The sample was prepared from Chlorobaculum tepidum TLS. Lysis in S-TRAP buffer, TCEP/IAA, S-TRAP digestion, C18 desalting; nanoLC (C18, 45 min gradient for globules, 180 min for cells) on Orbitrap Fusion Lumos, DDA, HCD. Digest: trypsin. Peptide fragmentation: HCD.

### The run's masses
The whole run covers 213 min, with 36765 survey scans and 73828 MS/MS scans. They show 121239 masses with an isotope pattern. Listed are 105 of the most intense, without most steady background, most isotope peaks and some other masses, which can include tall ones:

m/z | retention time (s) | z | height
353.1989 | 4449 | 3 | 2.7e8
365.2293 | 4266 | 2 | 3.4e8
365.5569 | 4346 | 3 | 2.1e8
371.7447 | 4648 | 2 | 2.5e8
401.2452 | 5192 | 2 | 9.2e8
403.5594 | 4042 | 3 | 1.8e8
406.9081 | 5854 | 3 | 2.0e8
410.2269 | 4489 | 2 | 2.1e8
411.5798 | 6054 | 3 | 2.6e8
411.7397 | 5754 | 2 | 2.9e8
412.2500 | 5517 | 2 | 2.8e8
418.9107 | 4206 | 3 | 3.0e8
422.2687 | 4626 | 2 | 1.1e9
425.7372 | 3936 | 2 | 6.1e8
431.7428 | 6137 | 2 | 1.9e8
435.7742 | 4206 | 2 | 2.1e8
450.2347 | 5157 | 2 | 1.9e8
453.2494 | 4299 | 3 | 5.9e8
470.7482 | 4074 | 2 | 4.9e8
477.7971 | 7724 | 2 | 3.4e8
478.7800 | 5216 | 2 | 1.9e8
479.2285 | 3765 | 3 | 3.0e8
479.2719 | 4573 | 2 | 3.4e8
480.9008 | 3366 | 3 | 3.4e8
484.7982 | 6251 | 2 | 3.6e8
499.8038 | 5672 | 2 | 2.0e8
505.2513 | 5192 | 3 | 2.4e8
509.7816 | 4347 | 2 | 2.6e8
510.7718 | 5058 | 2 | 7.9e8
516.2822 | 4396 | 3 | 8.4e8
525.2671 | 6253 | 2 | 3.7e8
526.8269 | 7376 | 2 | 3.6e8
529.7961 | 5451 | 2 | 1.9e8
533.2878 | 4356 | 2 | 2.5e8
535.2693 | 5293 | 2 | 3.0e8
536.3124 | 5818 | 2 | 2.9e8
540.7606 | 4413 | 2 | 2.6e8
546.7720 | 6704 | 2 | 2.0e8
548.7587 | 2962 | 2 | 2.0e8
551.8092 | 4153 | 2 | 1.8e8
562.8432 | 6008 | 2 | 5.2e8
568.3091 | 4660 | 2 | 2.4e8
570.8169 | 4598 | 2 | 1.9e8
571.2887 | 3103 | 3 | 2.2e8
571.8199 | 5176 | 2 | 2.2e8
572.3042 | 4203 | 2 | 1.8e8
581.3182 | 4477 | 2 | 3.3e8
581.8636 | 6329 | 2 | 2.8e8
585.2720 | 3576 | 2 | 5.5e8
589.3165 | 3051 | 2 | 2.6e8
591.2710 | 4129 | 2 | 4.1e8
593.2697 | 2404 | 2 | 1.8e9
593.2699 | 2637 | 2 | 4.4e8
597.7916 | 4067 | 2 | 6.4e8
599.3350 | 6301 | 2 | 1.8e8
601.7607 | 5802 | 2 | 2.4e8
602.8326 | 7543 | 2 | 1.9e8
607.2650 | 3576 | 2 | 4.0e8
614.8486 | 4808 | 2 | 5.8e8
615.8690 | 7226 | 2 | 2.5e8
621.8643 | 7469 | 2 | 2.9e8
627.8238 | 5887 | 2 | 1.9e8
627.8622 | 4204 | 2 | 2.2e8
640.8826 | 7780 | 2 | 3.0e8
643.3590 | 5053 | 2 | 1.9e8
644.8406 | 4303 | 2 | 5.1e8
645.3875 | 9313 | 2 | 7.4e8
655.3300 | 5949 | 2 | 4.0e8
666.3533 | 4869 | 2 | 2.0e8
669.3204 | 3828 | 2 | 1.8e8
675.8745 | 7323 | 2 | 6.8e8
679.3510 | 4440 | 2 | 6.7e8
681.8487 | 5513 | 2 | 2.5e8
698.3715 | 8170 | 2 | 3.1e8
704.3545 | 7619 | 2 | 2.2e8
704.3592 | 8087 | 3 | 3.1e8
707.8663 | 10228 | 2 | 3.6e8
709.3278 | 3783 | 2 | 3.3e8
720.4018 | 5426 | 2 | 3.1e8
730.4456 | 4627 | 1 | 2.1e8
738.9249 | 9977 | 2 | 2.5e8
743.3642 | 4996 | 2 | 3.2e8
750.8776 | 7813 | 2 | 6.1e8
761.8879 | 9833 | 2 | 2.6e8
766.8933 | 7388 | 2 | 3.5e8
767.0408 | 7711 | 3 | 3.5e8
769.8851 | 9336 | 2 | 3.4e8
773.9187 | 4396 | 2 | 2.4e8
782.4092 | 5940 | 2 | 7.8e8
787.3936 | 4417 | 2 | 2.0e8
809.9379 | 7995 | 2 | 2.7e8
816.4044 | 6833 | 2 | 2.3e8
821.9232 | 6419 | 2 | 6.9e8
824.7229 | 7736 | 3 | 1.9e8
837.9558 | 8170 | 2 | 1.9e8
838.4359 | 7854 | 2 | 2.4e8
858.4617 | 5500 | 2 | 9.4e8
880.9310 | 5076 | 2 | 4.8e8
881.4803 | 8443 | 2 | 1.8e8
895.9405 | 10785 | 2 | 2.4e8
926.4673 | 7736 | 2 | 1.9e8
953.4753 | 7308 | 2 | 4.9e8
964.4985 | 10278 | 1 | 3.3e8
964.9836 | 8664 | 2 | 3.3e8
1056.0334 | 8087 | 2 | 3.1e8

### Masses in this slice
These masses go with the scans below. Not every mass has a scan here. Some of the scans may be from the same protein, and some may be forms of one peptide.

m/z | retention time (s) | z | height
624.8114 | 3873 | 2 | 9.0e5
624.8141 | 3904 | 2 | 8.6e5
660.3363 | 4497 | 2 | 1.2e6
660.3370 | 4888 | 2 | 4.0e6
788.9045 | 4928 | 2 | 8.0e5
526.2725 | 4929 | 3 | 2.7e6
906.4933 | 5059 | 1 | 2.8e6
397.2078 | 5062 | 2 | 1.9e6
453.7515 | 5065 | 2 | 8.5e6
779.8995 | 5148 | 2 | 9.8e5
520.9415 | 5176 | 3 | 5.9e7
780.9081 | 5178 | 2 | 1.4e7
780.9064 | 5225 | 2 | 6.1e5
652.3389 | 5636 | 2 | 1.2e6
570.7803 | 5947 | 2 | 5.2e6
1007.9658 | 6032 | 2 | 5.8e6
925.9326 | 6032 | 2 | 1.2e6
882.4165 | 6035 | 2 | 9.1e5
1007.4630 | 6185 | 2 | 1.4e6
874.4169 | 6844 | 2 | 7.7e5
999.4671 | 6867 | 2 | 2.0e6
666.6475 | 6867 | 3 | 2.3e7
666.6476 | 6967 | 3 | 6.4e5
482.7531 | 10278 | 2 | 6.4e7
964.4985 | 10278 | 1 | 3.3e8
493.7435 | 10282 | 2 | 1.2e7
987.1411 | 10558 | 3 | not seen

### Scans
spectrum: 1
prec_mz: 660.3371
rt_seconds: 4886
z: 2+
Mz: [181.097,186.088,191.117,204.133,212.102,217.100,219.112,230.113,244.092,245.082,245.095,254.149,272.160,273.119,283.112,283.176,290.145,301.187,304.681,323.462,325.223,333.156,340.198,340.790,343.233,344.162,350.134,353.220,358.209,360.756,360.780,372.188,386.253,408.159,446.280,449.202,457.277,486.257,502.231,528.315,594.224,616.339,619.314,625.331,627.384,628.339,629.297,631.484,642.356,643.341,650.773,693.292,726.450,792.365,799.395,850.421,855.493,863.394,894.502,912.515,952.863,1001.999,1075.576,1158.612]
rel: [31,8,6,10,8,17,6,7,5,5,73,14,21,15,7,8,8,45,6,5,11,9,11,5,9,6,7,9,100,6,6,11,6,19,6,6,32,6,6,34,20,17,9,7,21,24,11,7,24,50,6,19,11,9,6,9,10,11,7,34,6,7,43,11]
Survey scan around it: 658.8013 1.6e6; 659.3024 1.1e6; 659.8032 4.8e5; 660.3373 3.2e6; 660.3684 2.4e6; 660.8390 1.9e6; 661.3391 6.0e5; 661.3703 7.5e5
Peak identities: 204.133 -> y2 | 301.187 -> y3 | 358.209 -> y4 | 457.277 -> y5 | 528.315 -> y6 | 627.384 -> y7 | 726.450 -> y8 | 855.493 -> y9 | 912.515 -> y10 | 1075.576 -> y11 | 245.095 -> b2 | 408.159 -> b3 | 594.224 -> b5 | 693.292 -> b6 | 792.365 -> b7 | 863.394 -> b8 | 283.176 -> y3-H2O | 340.198 -> y4-H2O | 894.502 -> y10-H2O | 1158.612 -> y12-CH4SO | 181.097 -> b2-CH4SO | 344.162 -> b3-CH4SO | 629.297 -> b6-CH4SO | 799.395 -> b8-CH4SO | 217.100 -> a2 | 628.339 -> prec-CH4SO 2+ | 212.102 -> internal GPG | 254.149 -> internal VGP | 350.134 -> internal YGE | 449.202 -> internal YGEV
Assignment: PM(+15.99)YGEVVAVGPGK
Certainty: high, 98%
From: Co-chaperonin GroES (groES, Q8KF03)

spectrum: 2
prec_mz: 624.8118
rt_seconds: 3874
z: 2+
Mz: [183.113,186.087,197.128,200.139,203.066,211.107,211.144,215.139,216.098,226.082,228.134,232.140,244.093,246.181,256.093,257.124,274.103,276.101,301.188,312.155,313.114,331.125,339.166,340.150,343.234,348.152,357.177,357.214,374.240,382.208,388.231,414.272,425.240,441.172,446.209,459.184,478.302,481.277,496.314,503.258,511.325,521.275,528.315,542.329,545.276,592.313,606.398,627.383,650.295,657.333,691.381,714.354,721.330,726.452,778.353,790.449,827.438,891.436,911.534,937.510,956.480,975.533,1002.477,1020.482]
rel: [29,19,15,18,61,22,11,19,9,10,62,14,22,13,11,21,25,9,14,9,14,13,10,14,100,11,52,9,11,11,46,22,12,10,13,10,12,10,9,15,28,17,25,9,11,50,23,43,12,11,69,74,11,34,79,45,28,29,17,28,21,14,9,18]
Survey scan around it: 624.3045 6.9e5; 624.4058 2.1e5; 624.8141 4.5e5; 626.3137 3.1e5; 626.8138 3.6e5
Peak identities: 246.181 -> y2 | 374.240 -> y3 | 521.275 -> y4 | 592.313 -> y5 | 691.381 -> y6 | 790.449 -> y7 | 975.533 -> y9 | 203.066 -> b2 | 274.103 -> b3 | 331.125 -> b4 | 459.184 -> b5 | 357.214 -> y3-NH3 | 528.315 -> y5-CH4SO | 627.383 -> y6-CH4SO | 726.452 -> y7-CH4SO | 911.534 -> y9-CH4SO | 256.093 -> b3-H2O | 313.114 -> b4-H2O | 441.172 -> b5-H2O | 244.093 -> internal DAG | 257.124 -> internal AGQ | 446.209 -> internal VAM(+15.99)Q
Assignment: SDAGQVVAM(+15.99)QVK
Certainty: fairly high, 90%
From: Co-chaperonin GroES (groES, Q8KF03)

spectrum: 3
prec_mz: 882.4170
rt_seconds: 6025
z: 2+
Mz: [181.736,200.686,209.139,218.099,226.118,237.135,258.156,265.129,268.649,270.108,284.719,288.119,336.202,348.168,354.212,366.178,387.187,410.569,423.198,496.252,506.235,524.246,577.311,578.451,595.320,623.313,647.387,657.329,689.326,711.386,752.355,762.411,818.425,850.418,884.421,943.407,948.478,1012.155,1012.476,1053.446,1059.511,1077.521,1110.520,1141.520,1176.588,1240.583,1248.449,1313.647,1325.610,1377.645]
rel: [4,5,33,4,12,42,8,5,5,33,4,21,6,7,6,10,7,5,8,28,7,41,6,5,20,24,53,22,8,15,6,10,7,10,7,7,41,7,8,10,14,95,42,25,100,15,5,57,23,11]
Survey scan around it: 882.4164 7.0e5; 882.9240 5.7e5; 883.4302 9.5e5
Peak identities: 711.386 -> y5 | 1012.476 -> y8 | 1141.520 -> y9 | 1240.583 -> y10 | 1377.645 -> y11 | 689.326 -> y11 2+ | 288.119 -> b3 | 387.187 -> b4 | 524.246 -> b5 | 623.313 -> b6 | 752.355 -> b7 | 1053.446 -> b10 | 258.156 -> y2-CH4SO | 647.387 -> y5-CH4SO | 762.411 -> y6-CH4SO | 948.478 -> y8-CH4SO | 1077.521 -> y9-CH4SO | 1176.588 -> y10-CH4SO | 1313.647 -> y11-CH4SO | 657.329 -> y11-CH4SO 2+ | 270.108 -> b3-H2O | 506.235 -> b5-H2O | 496.252 -> a5 | 595.320 -> a6 | 850.418 -> prec-CH4SO 2+ | 336.202 -> internal VHV | 348.168 -> internal EVH-H2O | 366.178 -> internal EVH | 423.198 -> internal HVEG
Assignment: GTEVHVEGEDYLIM(+15.99)R
Certainty: fairly high, 90%
From: Co-chaperonin GroES (groES, Q8KF03)

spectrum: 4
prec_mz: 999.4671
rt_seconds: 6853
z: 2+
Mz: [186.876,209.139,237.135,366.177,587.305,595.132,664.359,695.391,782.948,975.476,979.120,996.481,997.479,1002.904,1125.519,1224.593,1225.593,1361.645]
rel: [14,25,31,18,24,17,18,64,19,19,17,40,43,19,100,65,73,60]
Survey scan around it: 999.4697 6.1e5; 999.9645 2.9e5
Peak identities: 695.391 -> y5 | 996.481 -> y8 | 1125.519 -> y9 | 1224.593 -> y10 | 1361.645 -> y11 | 209.139 -> internal VH-CO | 237.135 -> internal VH | 366.177 -> internal EVH | 997.479 -> y8 iso1 | 1225.593 -> y10 iso1
Assignment: YSGTEVHVEGEDYLIMR
Certainty: fairly high, 90%
From: Co-chaperonin GroES (groES, Q8KF03)

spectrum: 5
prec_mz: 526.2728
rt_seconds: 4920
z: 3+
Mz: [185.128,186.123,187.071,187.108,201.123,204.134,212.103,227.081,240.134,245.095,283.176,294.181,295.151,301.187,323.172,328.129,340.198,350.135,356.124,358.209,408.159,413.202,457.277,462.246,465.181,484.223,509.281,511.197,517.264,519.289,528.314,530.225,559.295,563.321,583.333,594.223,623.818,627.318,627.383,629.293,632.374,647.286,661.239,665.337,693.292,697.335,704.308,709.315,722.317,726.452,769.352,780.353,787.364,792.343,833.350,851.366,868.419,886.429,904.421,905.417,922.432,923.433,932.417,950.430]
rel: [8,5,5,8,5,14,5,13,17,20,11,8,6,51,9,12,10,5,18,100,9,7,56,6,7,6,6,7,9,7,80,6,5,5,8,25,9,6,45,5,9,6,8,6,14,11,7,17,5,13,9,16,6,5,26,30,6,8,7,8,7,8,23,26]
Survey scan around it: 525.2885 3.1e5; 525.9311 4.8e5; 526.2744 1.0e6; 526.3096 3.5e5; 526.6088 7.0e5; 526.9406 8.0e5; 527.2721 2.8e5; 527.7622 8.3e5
Relative to scan 1, the neutral mass is about 257.14 Da heavier. Recurring here: scan 1's y2, y3, y4, y5, y6, y7 and y8. Shifted by that mass: that scan's b5 to 851.366 (b7 here), b6 to 950.430 (b8 here).
Peak identities: 204.134 -> y2 | 301.187 -> y3 | 358.209 -> y4 | 457.277 -> y5 | 528.314 -> y6 | 627.383 -> y7 | 726.452 -> y8 | 722.317 -> b6 | 851.366 -> b7 | 950.430 -> b8 | 186.123 -> y2-H2O | 187.108 -> y2-NH3 | 283.176 -> y3-H2O | 340.198 -> y4-H2O | 240.134 -> b2-H2O | 484.223 -> b4-H2O | 647.286 -> b5-H2O | 704.308 -> b6-H2O | 787.364 -> b7-CH4SO | 833.350 -> b7-H2O | 886.429 -> b8-CH4SO | 932.417 -> b8-H2O | 922.432 -> a8 | 187.071 -> internal GE | 212.103 -> internal GPG | 245.095 -> internal PM(+15.99) | 350.135 -> internal YGE | 408.159 -> internal PM(+15.99)Y | 465.181 -> internal PM(+15.99)YG | 594.223 -> internal PM(+15.99)YGE | 693.292 -> internal PM(+15.99)YGEV | 923.433 -> a8 iso1
Assignment: EKPM(+15.99)YGEVVAVGPGK
Certainty: high, 99%
From: Co-chaperonin GroES (groES, Q8KF03)

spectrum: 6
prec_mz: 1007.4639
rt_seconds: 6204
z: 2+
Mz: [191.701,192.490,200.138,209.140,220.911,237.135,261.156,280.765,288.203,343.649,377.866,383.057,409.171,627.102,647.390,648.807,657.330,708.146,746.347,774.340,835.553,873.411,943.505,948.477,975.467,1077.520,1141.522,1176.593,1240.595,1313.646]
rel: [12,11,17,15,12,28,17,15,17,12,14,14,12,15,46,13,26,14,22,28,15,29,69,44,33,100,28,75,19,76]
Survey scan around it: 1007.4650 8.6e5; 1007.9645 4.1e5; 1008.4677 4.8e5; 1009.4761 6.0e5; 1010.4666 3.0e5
Relative to scan 3, the neutral mass is about 250.09 Da heavier. Shared peaks include scan 3's y9 and y10. Moved by the same mass: scan 3's b5 to 774.340 (b7 here), b6 to 873.411 (b8 here).
Peak identities: 1141.522 -> y9 | 1240.595 -> y10 | 409.171 -> b4 | 774.340 -> b7 | 873.411 -> b8 | 647.390 -> y5-CH4SO | 948.477 -> y8-CH4SO | 1077.520 -> y9-CH4SO | 1176.593 -> y10-CH4SO | 1313.646 -> y11-CH4SO | 746.347 -> a7 | 975.467 -> prec-CH4SO 2+
Assignment: YSGTEVHVEGEDYLIM(+15.99)R
Certainty: low, 60%
From: Co-chaperonin GroES (groES, Q8KF03), if the peptide is right

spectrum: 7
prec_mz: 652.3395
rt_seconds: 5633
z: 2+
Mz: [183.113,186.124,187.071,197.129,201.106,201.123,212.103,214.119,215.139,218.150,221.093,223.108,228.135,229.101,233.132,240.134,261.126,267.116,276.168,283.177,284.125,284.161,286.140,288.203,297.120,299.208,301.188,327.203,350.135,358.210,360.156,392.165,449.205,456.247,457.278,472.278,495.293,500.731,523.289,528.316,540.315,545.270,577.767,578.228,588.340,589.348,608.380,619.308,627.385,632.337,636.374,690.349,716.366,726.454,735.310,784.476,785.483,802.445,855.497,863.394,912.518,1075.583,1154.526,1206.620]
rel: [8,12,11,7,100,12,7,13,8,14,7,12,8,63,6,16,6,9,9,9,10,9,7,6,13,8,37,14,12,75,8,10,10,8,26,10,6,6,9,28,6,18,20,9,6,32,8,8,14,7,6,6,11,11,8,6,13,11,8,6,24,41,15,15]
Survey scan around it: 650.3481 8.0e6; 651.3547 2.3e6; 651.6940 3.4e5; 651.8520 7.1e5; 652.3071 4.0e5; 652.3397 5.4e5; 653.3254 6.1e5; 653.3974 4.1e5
Against scan 1, this peptide measures about 16.00 Da lighter. Shared peaks include that scan's y4, y5, y6, y7, y8, y9, y10 and y11. Shifted by that mass: that scan's b2 to 229.101, b3 to 392.165, b5 to 578.228.
Peak identities: 301.188 -> y3 | 358.210 -> y4 | 457.278 -> y5 | 528.316 -> y6 | 627.385 -> y7 | 726.454 -> y8 | 855.497 -> y9 | 912.518 -> y10 | 1075.583 -> y11 | 1206.620 -> y12 | 229.101 -> b2 | 392.165 -> b3 | 578.228 -> b5 | 186.124 -> y2-H2O | 283.177 -> y3-H2O | 284.161 -> y3-NH3 | 201.106 -> a2 | 187.071 -> internal GE | 212.103 -> internal GPG | 221.093 -> internal YG | 228.135 -> internal AVG | 286.140 -> internal GEV | 327.203 -> internal VAVG | 350.135 -> internal YGE | 449.205 -> internal YGEV
Assignment: PMYGEVVAVGPGK
Certainty: high, 99%
From: Co-chaperonin GroES (groES, Q8KF03)

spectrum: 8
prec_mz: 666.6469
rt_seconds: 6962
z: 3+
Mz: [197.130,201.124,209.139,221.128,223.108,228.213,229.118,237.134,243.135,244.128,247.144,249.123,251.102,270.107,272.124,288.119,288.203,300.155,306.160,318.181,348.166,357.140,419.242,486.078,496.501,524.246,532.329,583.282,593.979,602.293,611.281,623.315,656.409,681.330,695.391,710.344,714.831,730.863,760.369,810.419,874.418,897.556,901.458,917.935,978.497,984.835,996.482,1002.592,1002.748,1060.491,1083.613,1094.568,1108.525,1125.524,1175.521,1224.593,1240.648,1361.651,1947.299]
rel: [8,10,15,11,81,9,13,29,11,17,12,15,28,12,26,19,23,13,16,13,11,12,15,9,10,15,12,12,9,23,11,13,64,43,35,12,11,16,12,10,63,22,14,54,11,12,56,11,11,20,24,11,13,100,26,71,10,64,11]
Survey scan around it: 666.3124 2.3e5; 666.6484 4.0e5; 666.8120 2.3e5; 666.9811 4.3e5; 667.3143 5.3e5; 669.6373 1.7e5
The same neutral mass as scan 4, at another charge, but 2 min later. Shared peaks include that scan's y5, y8, y9, y10 and y11.
Peak identities: 306.160 -> y2 | 419.242 -> y3 | 532.329 -> y4 | 695.391 -> y5 | 810.419 -> y6 | 996.482 -> y8 | 1125.524 -> y9 | 1224.593 -> y10 | 1361.651 -> y11 | 681.330 -> y11 2+ | 730.863 -> y12 2+ | 874.418 -> y15 2+ | 583.282 -> y15 3+ | 917.935 -> y16 2+ | 251.102 -> b2 | 223.108 -> a2 | 201.124 -> internal EV-CO | 209.139 -> internal VH-CO | 229.118 -> internal EV | 237.134 -> internal VH | 270.107 -> internal GTE-H2O | 288.119 -> internal GTE
Assignment: YSGTEVHVEGEDYLIMR
Certainty: high, 99%
From: Co-chaperonin GroES (groES, Q8KF03)

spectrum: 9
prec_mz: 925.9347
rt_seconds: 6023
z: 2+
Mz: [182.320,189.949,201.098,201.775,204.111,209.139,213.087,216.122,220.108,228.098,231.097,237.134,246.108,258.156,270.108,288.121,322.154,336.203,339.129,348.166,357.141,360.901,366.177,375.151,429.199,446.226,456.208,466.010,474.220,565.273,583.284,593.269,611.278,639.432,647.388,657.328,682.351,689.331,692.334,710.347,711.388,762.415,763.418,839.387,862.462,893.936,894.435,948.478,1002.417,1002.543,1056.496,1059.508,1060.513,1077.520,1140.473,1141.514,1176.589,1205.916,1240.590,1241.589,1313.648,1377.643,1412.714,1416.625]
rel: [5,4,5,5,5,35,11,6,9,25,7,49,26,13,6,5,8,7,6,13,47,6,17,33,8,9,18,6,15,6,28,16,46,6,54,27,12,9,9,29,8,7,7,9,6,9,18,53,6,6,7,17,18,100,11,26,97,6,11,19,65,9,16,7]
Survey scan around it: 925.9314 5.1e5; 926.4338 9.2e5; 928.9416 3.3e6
Against scan 3, the neutral mass is about 87.04 Da heavier. Recurring here: that scan's y5, y9, y10, y11 and y11 2+. Moved by the same mass: scan 3's b3 to 375.151 (b4 here), b4 to 474.220 (b5 here), b5 to 611.278 (b6 here), b6 to 710.347 (b7 here), b7 to 839.387 (b8 here).
Peak identities: 322.154 -> y2 | 711.388 -> y5 | 1141.514 -> y9 | 1240.590 -> y10 | 1377.643 -> y11 | 689.331 -> y11 2+ | 246.108 -> b3 | 375.151 -> b4 | 474.220 -> b5 | 611.278 -> b6 | 710.347 -> b7 | 839.387 -> b8 | 1140.473 -> b11 | 1416.625 -> b13 | 258.156 -> y2-CH4SO | 647.388 -> y5-CH4SO | 762.415 -> y6-CH4SO | 948.478 -> y8-CH4SO | 1077.520 -> y9-CH4SO | 1176.589 -> y10-CH4SO | 1313.648 -> y11-CH4SO | 657.328 -> y11-CH4SO 2+ | 1412.714 -> y12-CH4SO | 228.098 -> b3-H2O | 357.141 -> b4-H2O | 456.208 -> b5-H2O | 593.269 -> b6-H2O | 692.334 -> b7-H2O | 446.226 -> a5 | 583.284 -> a6 | 682.351 -> a7 | 893.936 -> prec-CH4SO 2+ | 270.108 -> internal GTE-H2O | 288.121 -> internal GTE | 336.203 -> internal VHV | 348.166 -> internal EVH-H2O | 366.177 -> internal EVH | 894.435 -> prec-CH4SO 2+ iso1
Assignment: SGTEVHVEGEDYLIM(+15.99)R
Certainty: high, 99%
From: Co-chaperonin GroES (groES, Q8KF03)

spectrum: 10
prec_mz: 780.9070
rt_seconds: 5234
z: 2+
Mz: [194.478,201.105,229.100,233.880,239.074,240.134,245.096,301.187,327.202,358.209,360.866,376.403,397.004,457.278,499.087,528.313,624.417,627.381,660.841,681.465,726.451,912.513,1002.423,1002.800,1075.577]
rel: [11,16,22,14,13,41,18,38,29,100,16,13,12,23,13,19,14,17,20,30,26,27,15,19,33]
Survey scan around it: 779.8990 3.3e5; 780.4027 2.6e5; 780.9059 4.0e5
Relative to scan 5, the neutral mass is about 16.00 Da lighter. Shared peaks include that scan's y3, y4, y5, y6, y7 and y8.
Peak identities: 301.187 -> y3 | 358.209 -> y4 | 457.278 -> y5 | 528.313 -> y6 | 627.381 -> y7 | 726.451 -> y8 | 912.513 -> y10 | 1075.577 -> y11 | 240.134 -> b2-H2O | 327.202 -> a3 | 201.105 -> internal PM-CO | 229.100 -> internal PM
Assignment: EKPMYGEVVAVGPGK
Certainty: high, 99%
From: Co-chaperonin GroES (groES, Q8KF03)

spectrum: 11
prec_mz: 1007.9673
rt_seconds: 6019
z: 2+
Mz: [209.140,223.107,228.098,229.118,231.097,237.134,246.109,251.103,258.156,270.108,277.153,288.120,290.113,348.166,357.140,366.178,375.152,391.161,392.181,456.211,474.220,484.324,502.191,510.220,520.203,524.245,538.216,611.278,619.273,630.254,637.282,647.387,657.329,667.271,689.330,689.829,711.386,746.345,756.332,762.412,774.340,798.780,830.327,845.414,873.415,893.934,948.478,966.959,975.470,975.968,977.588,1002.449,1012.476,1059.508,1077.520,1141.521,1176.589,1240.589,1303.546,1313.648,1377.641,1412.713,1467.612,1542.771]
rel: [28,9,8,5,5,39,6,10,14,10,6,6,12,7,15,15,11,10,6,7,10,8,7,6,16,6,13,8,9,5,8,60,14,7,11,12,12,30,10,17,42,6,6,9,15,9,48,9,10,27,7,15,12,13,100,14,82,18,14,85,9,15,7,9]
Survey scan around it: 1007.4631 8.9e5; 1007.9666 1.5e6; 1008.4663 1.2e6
Peak identities: 711.386 -> y5 | 1012.476 -> y8 | 1141.521 -> y9 | 1240.589 -> y10 | 1377.641 -> y11 | 689.330 -> y11 2+ | 251.103 -> b2 | 538.216 -> b5 | 637.282 -> b6 | 774.340 -> b7 | 873.415 -> b8 | 1002.449 -> b9 | 1303.546 -> b12 | 258.156 -> y2-CH4SO | 484.324 -> y4-CH4SO | 647.387 -> y5-CH4SO | 762.412 -> y6-CH4SO | 948.478 -> y8-CH4SO | 1077.520 -> y9-CH4SO | 1176.589 -> y10-CH4SO | 1313.648 -> y11-CH4SO | 657.329 -> y11-CH4SO 2+ | 1412.713 -> y12-CH4SO | 290.113 -> b3-H2O | 391.161 -> b4-H2O | 520.203 -> b5-H2O | 619.273 -> b6-H2O | 756.332 -> b7-H2O | 223.107 -> a2 | 510.220 -> a5 | 746.345 -> a7 | 845.414 -> a8 | 975.470 -> prec-CH4SO 2+ | 228.098 -> internal SGT-H2O | 246.109 -> internal SGT | 270.108 -> internal GTE-H2O | 288.120 -> internal GTE | 348.166 -> internal EVH-H2O | 366.178 -> internal EVH | 375.152 -> internal SGTE | 392.181 -> internal DYL | 689.829 -> y11 2+ iso1 | 975.968 -> prec-CH4SO 2+ iso1
Assignment: YSGTEVHVEGEDYLIM(+15.99)R at M+1
Certainty: fairly high, 90%
From: Co-chaperonin GroES (groES, Q8KF03)

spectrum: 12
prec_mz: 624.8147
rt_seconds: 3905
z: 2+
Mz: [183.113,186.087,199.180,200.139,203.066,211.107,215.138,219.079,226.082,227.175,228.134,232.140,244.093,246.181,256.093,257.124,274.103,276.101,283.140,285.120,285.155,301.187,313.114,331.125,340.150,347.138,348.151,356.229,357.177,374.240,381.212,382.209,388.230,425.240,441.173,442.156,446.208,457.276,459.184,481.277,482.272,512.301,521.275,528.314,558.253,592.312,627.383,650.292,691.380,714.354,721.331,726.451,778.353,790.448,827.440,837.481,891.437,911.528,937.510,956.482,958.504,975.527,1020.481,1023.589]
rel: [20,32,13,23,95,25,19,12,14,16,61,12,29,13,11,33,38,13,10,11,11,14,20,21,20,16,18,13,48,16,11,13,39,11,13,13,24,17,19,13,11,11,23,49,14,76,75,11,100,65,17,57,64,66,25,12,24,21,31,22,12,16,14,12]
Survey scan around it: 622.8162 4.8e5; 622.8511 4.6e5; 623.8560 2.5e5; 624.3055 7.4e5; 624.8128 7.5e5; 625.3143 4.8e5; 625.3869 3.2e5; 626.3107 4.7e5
The same precursor as scan 2. Recurring here: that scan's b5, y2, y3, y4, y5, y6, y7 and y9.
Peak identities: 246.181 -> y2 | 374.240 -> y3 | 521.275 -> y4 | 592.312 -> y5 | 691.380 -> y6 | 790.448 -> y7 | 975.527 -> y9 | 203.066 -> b2 | 274.103 -> b3 | 331.125 -> b4 | 459.184 -> b5 | 558.253 -> b6 | 356.229 -> y3-H2O | 457.276 -> y4-CH4SO | 528.314 -> y5-CH4SO | 627.383 -> y6-CH4SO | 726.451 -> y7-CH4SO | 911.528 -> y9-CH4SO | 958.504 -> y9-NH3 | 256.093 -> b3-H2O | 313.114 -> b4-H2O | 441.173 -> b5-H2O | 442.156 -> b5-NH3 | 244.093 -> internal DAG | 257.124 -> internal AGQ | 285.155 -> internal GQV | 347.138 -> internal AM(+15.99)Q | 446.208 -> internal VAM(+15.99)Q
Assignment: SDAGQVVAM(+15.99)QVK
Certainty: high, 99%
From: Co-chaperonin GroES (groES, Q8KF03)

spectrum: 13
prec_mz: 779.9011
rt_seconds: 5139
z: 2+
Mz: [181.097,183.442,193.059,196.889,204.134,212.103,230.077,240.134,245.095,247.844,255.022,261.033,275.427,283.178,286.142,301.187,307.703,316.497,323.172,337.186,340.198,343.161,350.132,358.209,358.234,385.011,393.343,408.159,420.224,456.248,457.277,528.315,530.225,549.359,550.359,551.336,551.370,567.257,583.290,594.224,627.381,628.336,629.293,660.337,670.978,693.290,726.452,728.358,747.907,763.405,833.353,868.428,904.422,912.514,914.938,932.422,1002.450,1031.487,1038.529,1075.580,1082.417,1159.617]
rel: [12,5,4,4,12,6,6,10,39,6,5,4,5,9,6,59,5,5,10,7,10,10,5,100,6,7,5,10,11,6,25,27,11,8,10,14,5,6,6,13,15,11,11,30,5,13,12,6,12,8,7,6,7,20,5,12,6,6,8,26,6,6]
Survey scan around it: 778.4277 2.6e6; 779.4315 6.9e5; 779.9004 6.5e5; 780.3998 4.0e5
Compared with scan 5, the neutral mass is about 18.01 Da lighter. Recurring here: that scan's y2, y3, y4, y5, y6, y7 and y8. Shifted by that mass: that scan's b7 to 833.353, b8 to 932.422.
Peak identities: 204.134 -> y2 | 301.187 -> y3 | 358.209 -> y4 | 457.277 -> y5 | 528.315 -> y6 | 627.381 -> y7 | 726.452 -> y8 | 912.514 -> y10 | 1075.580 -> y11 | 660.337 -> y13 2+ | 240.134 -> b2 | 337.186 -> b3 | 833.353 -> b7 | 932.422 -> b8 | 1031.487 -> b9 | 283.178 -> y3-H2O | 340.198 -> y4-H2O | 628.336 -> y13-CH4SO 2+ | 420.224 -> b4-CH4SO | 583.290 -> b5-CH4SO | 1038.529 -> b10-CH4SO | 904.422 -> a8 | 212.103 -> internal GPG | 245.095 -> internal PM(+15.99) | 286.142 -> internal GEV | 350.132 -> internal YGE | 408.159 -> internal PM(+15.99)Y | 594.224 -> internal PM(+15.99)YGE | 693.290 -> internal PM(+15.99)YGEV
Assignment: (-18.01)-EKPM(+15.99)YGEVVAVGPGK
Certainty: medium, 70%
From: Co-chaperonin GroES (groES, Q8KF03), if the peptide is right

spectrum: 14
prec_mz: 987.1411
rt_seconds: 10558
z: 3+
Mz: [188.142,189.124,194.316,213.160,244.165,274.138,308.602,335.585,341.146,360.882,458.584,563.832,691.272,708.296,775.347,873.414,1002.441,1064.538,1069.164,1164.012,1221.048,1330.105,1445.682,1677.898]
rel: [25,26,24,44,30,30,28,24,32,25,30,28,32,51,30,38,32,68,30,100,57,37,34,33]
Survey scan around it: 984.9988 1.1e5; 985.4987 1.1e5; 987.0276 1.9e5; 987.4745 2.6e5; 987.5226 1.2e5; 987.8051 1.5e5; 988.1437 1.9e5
Peak identities: 189.124 -> y2 | 873.414 -> b8 | 1002.441 -> b9 | 1164.012 -> b20 2+
Assignment: YSGTEVHVEGEDYLIM(+15.99)RESDIFAILG
Certainty: low, 60%
From: Co-chaperonin GroES (groES, Q8KF03), if the peptide is right

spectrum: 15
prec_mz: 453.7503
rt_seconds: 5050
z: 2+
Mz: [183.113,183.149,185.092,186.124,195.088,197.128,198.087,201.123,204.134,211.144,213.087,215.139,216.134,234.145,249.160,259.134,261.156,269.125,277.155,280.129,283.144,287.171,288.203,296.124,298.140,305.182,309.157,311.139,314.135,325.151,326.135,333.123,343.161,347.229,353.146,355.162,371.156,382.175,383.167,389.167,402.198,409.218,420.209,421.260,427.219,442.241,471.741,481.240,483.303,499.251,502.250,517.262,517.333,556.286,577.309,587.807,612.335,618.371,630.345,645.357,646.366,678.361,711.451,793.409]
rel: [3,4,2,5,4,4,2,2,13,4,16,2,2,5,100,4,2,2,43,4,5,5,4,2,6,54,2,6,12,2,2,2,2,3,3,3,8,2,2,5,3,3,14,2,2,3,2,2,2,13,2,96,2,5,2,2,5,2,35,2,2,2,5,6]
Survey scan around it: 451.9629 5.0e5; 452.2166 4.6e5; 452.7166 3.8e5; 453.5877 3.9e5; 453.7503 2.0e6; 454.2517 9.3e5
Peak identities: 204.134 -> y2 | 305.182 -> y3 | 420.209 -> y4 | 517.262 -> y5 | 259.134 -> y5 2+ | 630.345 -> y6 | 793.409 -> y7 | 277.155 -> b2 | 186.124 -> y2-H2O | 287.171 -> y3-H2O | 402.198 -> y4-H2O | 499.251 -> y5-H2O | 612.335 -> y6-H2O | 249.160 -> a2 | 183.149 -> internal IP-CO | 185.092 -> internal PD-CO | 211.144 -> internal IP | 213.087 -> internal PD | 296.124 -> internal PDT-H2O | 314.135 -> internal PDT | 371.156 -> internal PDTG | 427.219 -> internal IPDT
Assignment: LYIPDTGK
Certainty: high, 99%
From: Co-chaperonin GroES (groES, Q8KF03)

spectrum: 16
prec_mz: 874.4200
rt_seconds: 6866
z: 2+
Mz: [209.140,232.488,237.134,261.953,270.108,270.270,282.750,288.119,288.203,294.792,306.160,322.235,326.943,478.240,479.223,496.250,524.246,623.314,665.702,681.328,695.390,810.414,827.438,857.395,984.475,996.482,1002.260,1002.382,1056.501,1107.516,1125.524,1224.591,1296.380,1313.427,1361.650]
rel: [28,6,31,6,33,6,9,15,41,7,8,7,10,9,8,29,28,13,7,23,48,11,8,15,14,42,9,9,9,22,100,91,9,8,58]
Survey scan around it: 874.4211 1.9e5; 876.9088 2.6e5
Relative to scan 3, this peptide measures about 15.99 Da lighter. Recurring here: scan 3's b3, b5 and b6. Shifted by that mass: that scan's y5 to 695.390, y8 to 996.482, y9 to 1125.524, y10 to 1224.591, y11 to 1361.650.
Peak identities: 306.160 -> y2 | 695.390 -> y5 | 810.414 -> y6 | 996.482 -> y8 | 1125.524 -> y9 | 1224.591 -> y10 | 1361.650 -> y11 | 681.328 -> y11 2+ | 288.119 -> b3 | 524.246 -> b5 | 623.314 -> b6 | 1107.516 -> y9-H2O | 270.108 -> b3-H2O | 496.250 -> a5 | 209.140 -> internal VH-CO | 237.134 -> internal VH
Assignment: GTEVHVEGEDYLIMR
Certainty: high, 99%
From: Co-chaperonin GroES (groES, Q8KF03)

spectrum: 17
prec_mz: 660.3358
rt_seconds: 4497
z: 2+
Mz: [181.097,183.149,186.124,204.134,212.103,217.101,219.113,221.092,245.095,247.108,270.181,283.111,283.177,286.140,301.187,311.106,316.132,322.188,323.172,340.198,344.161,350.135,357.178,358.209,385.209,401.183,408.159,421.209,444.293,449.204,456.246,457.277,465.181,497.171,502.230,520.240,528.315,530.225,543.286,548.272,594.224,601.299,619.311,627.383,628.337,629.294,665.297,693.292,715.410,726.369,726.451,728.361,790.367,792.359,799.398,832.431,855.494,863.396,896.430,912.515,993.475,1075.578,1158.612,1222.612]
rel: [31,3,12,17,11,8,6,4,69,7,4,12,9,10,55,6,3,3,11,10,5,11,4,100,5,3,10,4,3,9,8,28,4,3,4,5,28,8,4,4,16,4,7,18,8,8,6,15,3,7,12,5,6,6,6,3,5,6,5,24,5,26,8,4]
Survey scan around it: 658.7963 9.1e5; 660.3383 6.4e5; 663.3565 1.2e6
Same precursor as scan 1, but 6 min earlier. Shared peaks include scan 1's y4, y5, y6, y7, y8, y9, y10 and y11.
Peak identities: 204.134 -> y2 | 301.187 -> y3 | 358.209 -> y4 | 457.277 -> y5 | 528.315 -> y6 | 627.383 -> y7 | 726.451 -> y8 | 855.494 -> y9 | 912.515 -> y10 | 1075.578 -> y11 | 1222.612 -> y12 | 245.095 -> b2 | 408.159 -> b3 | 465.181 -> b4 | 594.224 -> b5 | 693.292 -> b6 | 792.359 -> b7 | 863.396 -> b8 | 186.124 -> y2-H2O | 283.177 -> y3-H2O | 340.198 -> y4-H2O | 1158.612 -> y12-CH4SO | 181.097 -> b2-CH4SO | 344.161 -> b3-CH4SO | 401.183 -> b4-CH4SO | 530.225 -> b5-CH4SO | 629.294 -> b6-CH4SO | 728.361 -> b7-CH4SO | 799.398 -> b8-CH4SO | 217.101 -> a2 | 665.297 -> a6 | 628.337 -> prec-CH4SO 2+ | 212.103 -> internal GPG | 221.092 -> internal YG | 270.181 -> internal VVA | 283.111 -> internal M(+15.99)Y-CO | 286.140 -> internal GEV | 311.106 -> internal M(+15.99)Y | 350.135 -> internal YGE | 385.209 -> internal GEVV | 449.204 -> internal YGEV | 497.171 -> internal M(+15.99)YGE
Assignment: PM(+15.99)YGEVVAVGPGK
Certainty: high, 99%
From: Co-chaperonin GroES (groES, Q8KF03)

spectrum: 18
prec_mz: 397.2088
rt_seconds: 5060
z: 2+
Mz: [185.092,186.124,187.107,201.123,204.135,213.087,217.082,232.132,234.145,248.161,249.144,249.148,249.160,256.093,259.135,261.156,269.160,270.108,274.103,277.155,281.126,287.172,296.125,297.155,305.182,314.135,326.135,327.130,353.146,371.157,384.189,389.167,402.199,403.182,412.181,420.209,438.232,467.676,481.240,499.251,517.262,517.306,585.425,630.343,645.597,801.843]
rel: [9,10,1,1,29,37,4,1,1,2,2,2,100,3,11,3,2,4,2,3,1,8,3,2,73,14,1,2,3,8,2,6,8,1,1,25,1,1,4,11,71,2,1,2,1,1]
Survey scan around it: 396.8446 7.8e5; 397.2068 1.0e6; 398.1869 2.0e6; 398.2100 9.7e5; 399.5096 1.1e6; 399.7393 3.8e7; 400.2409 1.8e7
Compared with scan 15, the neutral mass is about 113.08 Da lighter. The peaks in common include that scan's y2, y3, y4, y5, y5 2+ and y6.
Peak identities: 204.135 -> y2 | 305.182 -> y3 | 420.209 -> y4 | 517.262 -> y5 | 259.135 -> y5 2+ | 630.343 -> y6 | 277.155 -> b2 | 186.124 -> y2-H2O | 187.107 -> y2-NH3 | 287.172 -> y3-H2O | 402.199 -> y4-H2O | 403.182 -> y4-NH3 | 499.251 -> y5-H2O | 249.160 -> a2 | 185.092 -> internal PD-CO | 213.087 -> internal PD | 217.082 -> internal DT | 256.093 -> internal DTG-H2O | 274.103 -> internal DTG | 296.125 -> internal PDT-H2O | 314.135 -> internal PDT | 371.157 -> internal PDTG
Assignment: YIPDTGK
Certainty: high, 99%
From: Co-chaperonin GroES (groES, Q8KF03)

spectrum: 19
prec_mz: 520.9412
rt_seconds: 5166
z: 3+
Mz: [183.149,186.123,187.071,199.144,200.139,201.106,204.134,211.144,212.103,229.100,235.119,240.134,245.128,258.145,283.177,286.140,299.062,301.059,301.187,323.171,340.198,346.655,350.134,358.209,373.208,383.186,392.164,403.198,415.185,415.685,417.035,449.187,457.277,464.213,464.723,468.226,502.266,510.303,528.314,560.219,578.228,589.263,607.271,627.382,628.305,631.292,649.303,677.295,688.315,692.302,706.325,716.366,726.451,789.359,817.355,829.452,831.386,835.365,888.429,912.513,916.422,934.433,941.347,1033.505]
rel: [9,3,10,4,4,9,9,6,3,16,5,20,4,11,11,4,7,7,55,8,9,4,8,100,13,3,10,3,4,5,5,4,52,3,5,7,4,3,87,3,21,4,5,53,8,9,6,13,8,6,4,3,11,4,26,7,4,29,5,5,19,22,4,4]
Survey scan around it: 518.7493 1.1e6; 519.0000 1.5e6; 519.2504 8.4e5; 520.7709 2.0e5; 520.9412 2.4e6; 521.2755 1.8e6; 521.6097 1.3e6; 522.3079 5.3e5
The same neutral mass as scan 10, in a different charge state. Shared peaks include scan 10's y3, y4, y5, y6, y7, y8 and y10.
Peak identities: 204.134 -> y2 | 301.187 -> y3 | 358.209 -> y4 | 457.277 -> y5 | 528.314 -> y6 | 627.382 -> y7 | 726.451 -> y8 | 912.513 -> y10 | 258.145 -> b2 | 649.303 -> b5 | 706.325 -> b6 | 835.365 -> b7 | 934.433 -> b8 | 1033.505 -> b9 | 186.123 -> y2-H2O | 283.177 -> y3-H2O | 340.198 -> y4-H2O | 240.134 -> b2-H2O | 468.226 -> b4-H2O | 631.292 -> b5-H2O | 688.315 -> b6-H2O | 817.355 -> b7-H2O | 916.422 -> b8-H2O | 187.071 -> internal GE | 199.144 -> internal VV | 201.106 -> internal PM-CO | 212.103 -> internal GPG | 229.100 -> internal PM | 286.140 -> internal GEV | 350.134 -> internal YGE | 392.164 -> internal PMY | 449.187 -> internal PMYG | 578.228 -> internal PMYGE | 677.295 -> internal PMYGEV
Assignment: EKPMYGEVVAVGPGK
Certainty: high, 99%
From: Co-chaperonin GroES (groES, Q8KF03)

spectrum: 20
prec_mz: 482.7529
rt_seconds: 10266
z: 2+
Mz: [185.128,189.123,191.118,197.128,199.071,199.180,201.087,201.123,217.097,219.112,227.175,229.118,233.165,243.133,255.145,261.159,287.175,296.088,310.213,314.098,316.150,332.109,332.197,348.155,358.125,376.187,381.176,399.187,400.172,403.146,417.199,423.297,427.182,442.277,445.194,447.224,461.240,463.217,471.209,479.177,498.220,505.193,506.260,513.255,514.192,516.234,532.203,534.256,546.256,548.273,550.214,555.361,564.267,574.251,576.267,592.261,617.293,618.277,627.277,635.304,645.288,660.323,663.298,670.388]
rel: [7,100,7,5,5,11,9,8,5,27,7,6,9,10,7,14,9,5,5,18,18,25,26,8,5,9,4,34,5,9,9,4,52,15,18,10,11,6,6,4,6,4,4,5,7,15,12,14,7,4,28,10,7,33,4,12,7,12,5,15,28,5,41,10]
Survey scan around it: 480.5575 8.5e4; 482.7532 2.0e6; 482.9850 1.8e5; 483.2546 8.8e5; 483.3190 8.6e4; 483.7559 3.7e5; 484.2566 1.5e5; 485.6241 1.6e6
Peak identities: 189.123 -> y2 | 332.109 -> b3 | 445.194 -> b4 | 592.261 -> b5 | 663.298 -> b6 | 199.071 -> b2-H2O | 314.098 -> b3-H2O | 427.182 -> b4-H2O | 574.251 -> b5-H2O | 645.288 -> b6-H2O | 417.199 -> a4 | 564.267 -> a5 | 635.304 -> a6 | 316.150 -> internal SDI | 332.197 -> internal IFA | 376.187 -> internal DIF | 447.224 -> internal DIFA | 463.217 -> internal SDIF
Assignment: ESDIFAILG
Certainty: high, 99%
From: Co-chaperonin GroES (groES, Q8KF03)

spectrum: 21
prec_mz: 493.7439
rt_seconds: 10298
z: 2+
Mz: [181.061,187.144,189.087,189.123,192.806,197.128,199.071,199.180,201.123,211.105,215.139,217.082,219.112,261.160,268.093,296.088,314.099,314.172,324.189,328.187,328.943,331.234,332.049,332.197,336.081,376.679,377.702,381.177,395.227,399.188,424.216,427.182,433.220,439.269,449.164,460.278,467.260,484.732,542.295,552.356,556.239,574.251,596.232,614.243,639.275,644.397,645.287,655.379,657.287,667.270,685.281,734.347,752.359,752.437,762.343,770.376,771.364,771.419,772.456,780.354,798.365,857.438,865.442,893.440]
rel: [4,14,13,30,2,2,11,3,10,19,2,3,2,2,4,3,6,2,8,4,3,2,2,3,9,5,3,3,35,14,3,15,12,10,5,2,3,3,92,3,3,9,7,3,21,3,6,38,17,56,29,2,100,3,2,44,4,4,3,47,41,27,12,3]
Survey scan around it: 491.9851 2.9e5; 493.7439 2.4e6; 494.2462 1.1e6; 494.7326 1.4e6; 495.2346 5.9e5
Peak identities: nothing assigned
Assignment: unassigned

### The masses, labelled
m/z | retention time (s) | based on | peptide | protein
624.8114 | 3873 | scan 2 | SDAGQVVAM(+15.99)QVK | groES
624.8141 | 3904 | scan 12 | SDAGQVVAM(+15.99)QVK | groES
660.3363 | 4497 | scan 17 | PM(+15.99)YGEVVAVGPGK | groES
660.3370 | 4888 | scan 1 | PM(+15.99)YGEVVAVGPGK | groES
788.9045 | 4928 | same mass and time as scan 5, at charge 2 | EKPM(+15.99)YGEVVAVGPGK | groES
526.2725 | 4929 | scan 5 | EKPM(+15.99)YGEVVAVGPGK | groES
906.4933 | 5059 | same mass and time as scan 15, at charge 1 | LYIPDTGK | groES
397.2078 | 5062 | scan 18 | YIPDTGK | groES
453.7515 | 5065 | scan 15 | LYIPDTGK | groES
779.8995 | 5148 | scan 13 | (-18.01)-EKPM(+15.99)YGEVVAVGPGK (uncertain) | groES, if the peptide is right
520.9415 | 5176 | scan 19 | EKPMYGEVVAVGPGK | groES
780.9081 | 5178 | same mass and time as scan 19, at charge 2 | EKPMYGEVVAVGPGK | groES
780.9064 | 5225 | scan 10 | EKPMYGEVVAVGPGK | groES
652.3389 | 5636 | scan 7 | PMYGEVVAVGPGK | groES
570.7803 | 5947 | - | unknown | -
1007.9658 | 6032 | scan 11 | YSGTEVHVEGEDYLIM(+15.99)R at M+1 | groES
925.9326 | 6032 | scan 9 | SGTEVHVEGEDYLIM(+15.99)R | groES
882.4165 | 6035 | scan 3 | GTEVHVEGEDYLIM(+15.99)R | groES
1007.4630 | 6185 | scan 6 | YSGTEVHVEGEDYLIM(+15.99)R (uncertain) | groES, if the peptide is right
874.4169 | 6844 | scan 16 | GTEVHVEGEDYLIMR | groES
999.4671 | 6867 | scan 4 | YSGTEVHVEGEDYLIMR | groES
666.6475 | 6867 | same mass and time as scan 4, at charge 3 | YSGTEVHVEGEDYLIMR | groES
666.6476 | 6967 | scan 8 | YSGTEVHVEGEDYLIMR | groES
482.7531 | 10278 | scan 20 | ESDIFAILG | groES
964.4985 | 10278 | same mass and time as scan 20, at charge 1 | ESDIFAILG | groES
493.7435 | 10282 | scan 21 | unknown | -
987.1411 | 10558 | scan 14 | YSGTEVHVEGEDYLIM(+15.99)RESDIFAILG (uncertain) | groES, if the peptide is right

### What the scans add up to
- Scans 1, 2, 3, 4, 5, 7, 8, 9, 10, 11, 12, 15, 16, 17, 18, 19 and 20: 9 peptides of Co-chaperonin GroES (groES, Q8KF03). These scans cover residues 25-47, 49-60 and 70-95 of its 95 residues. Scans 6, 13 and 14 may belong here too.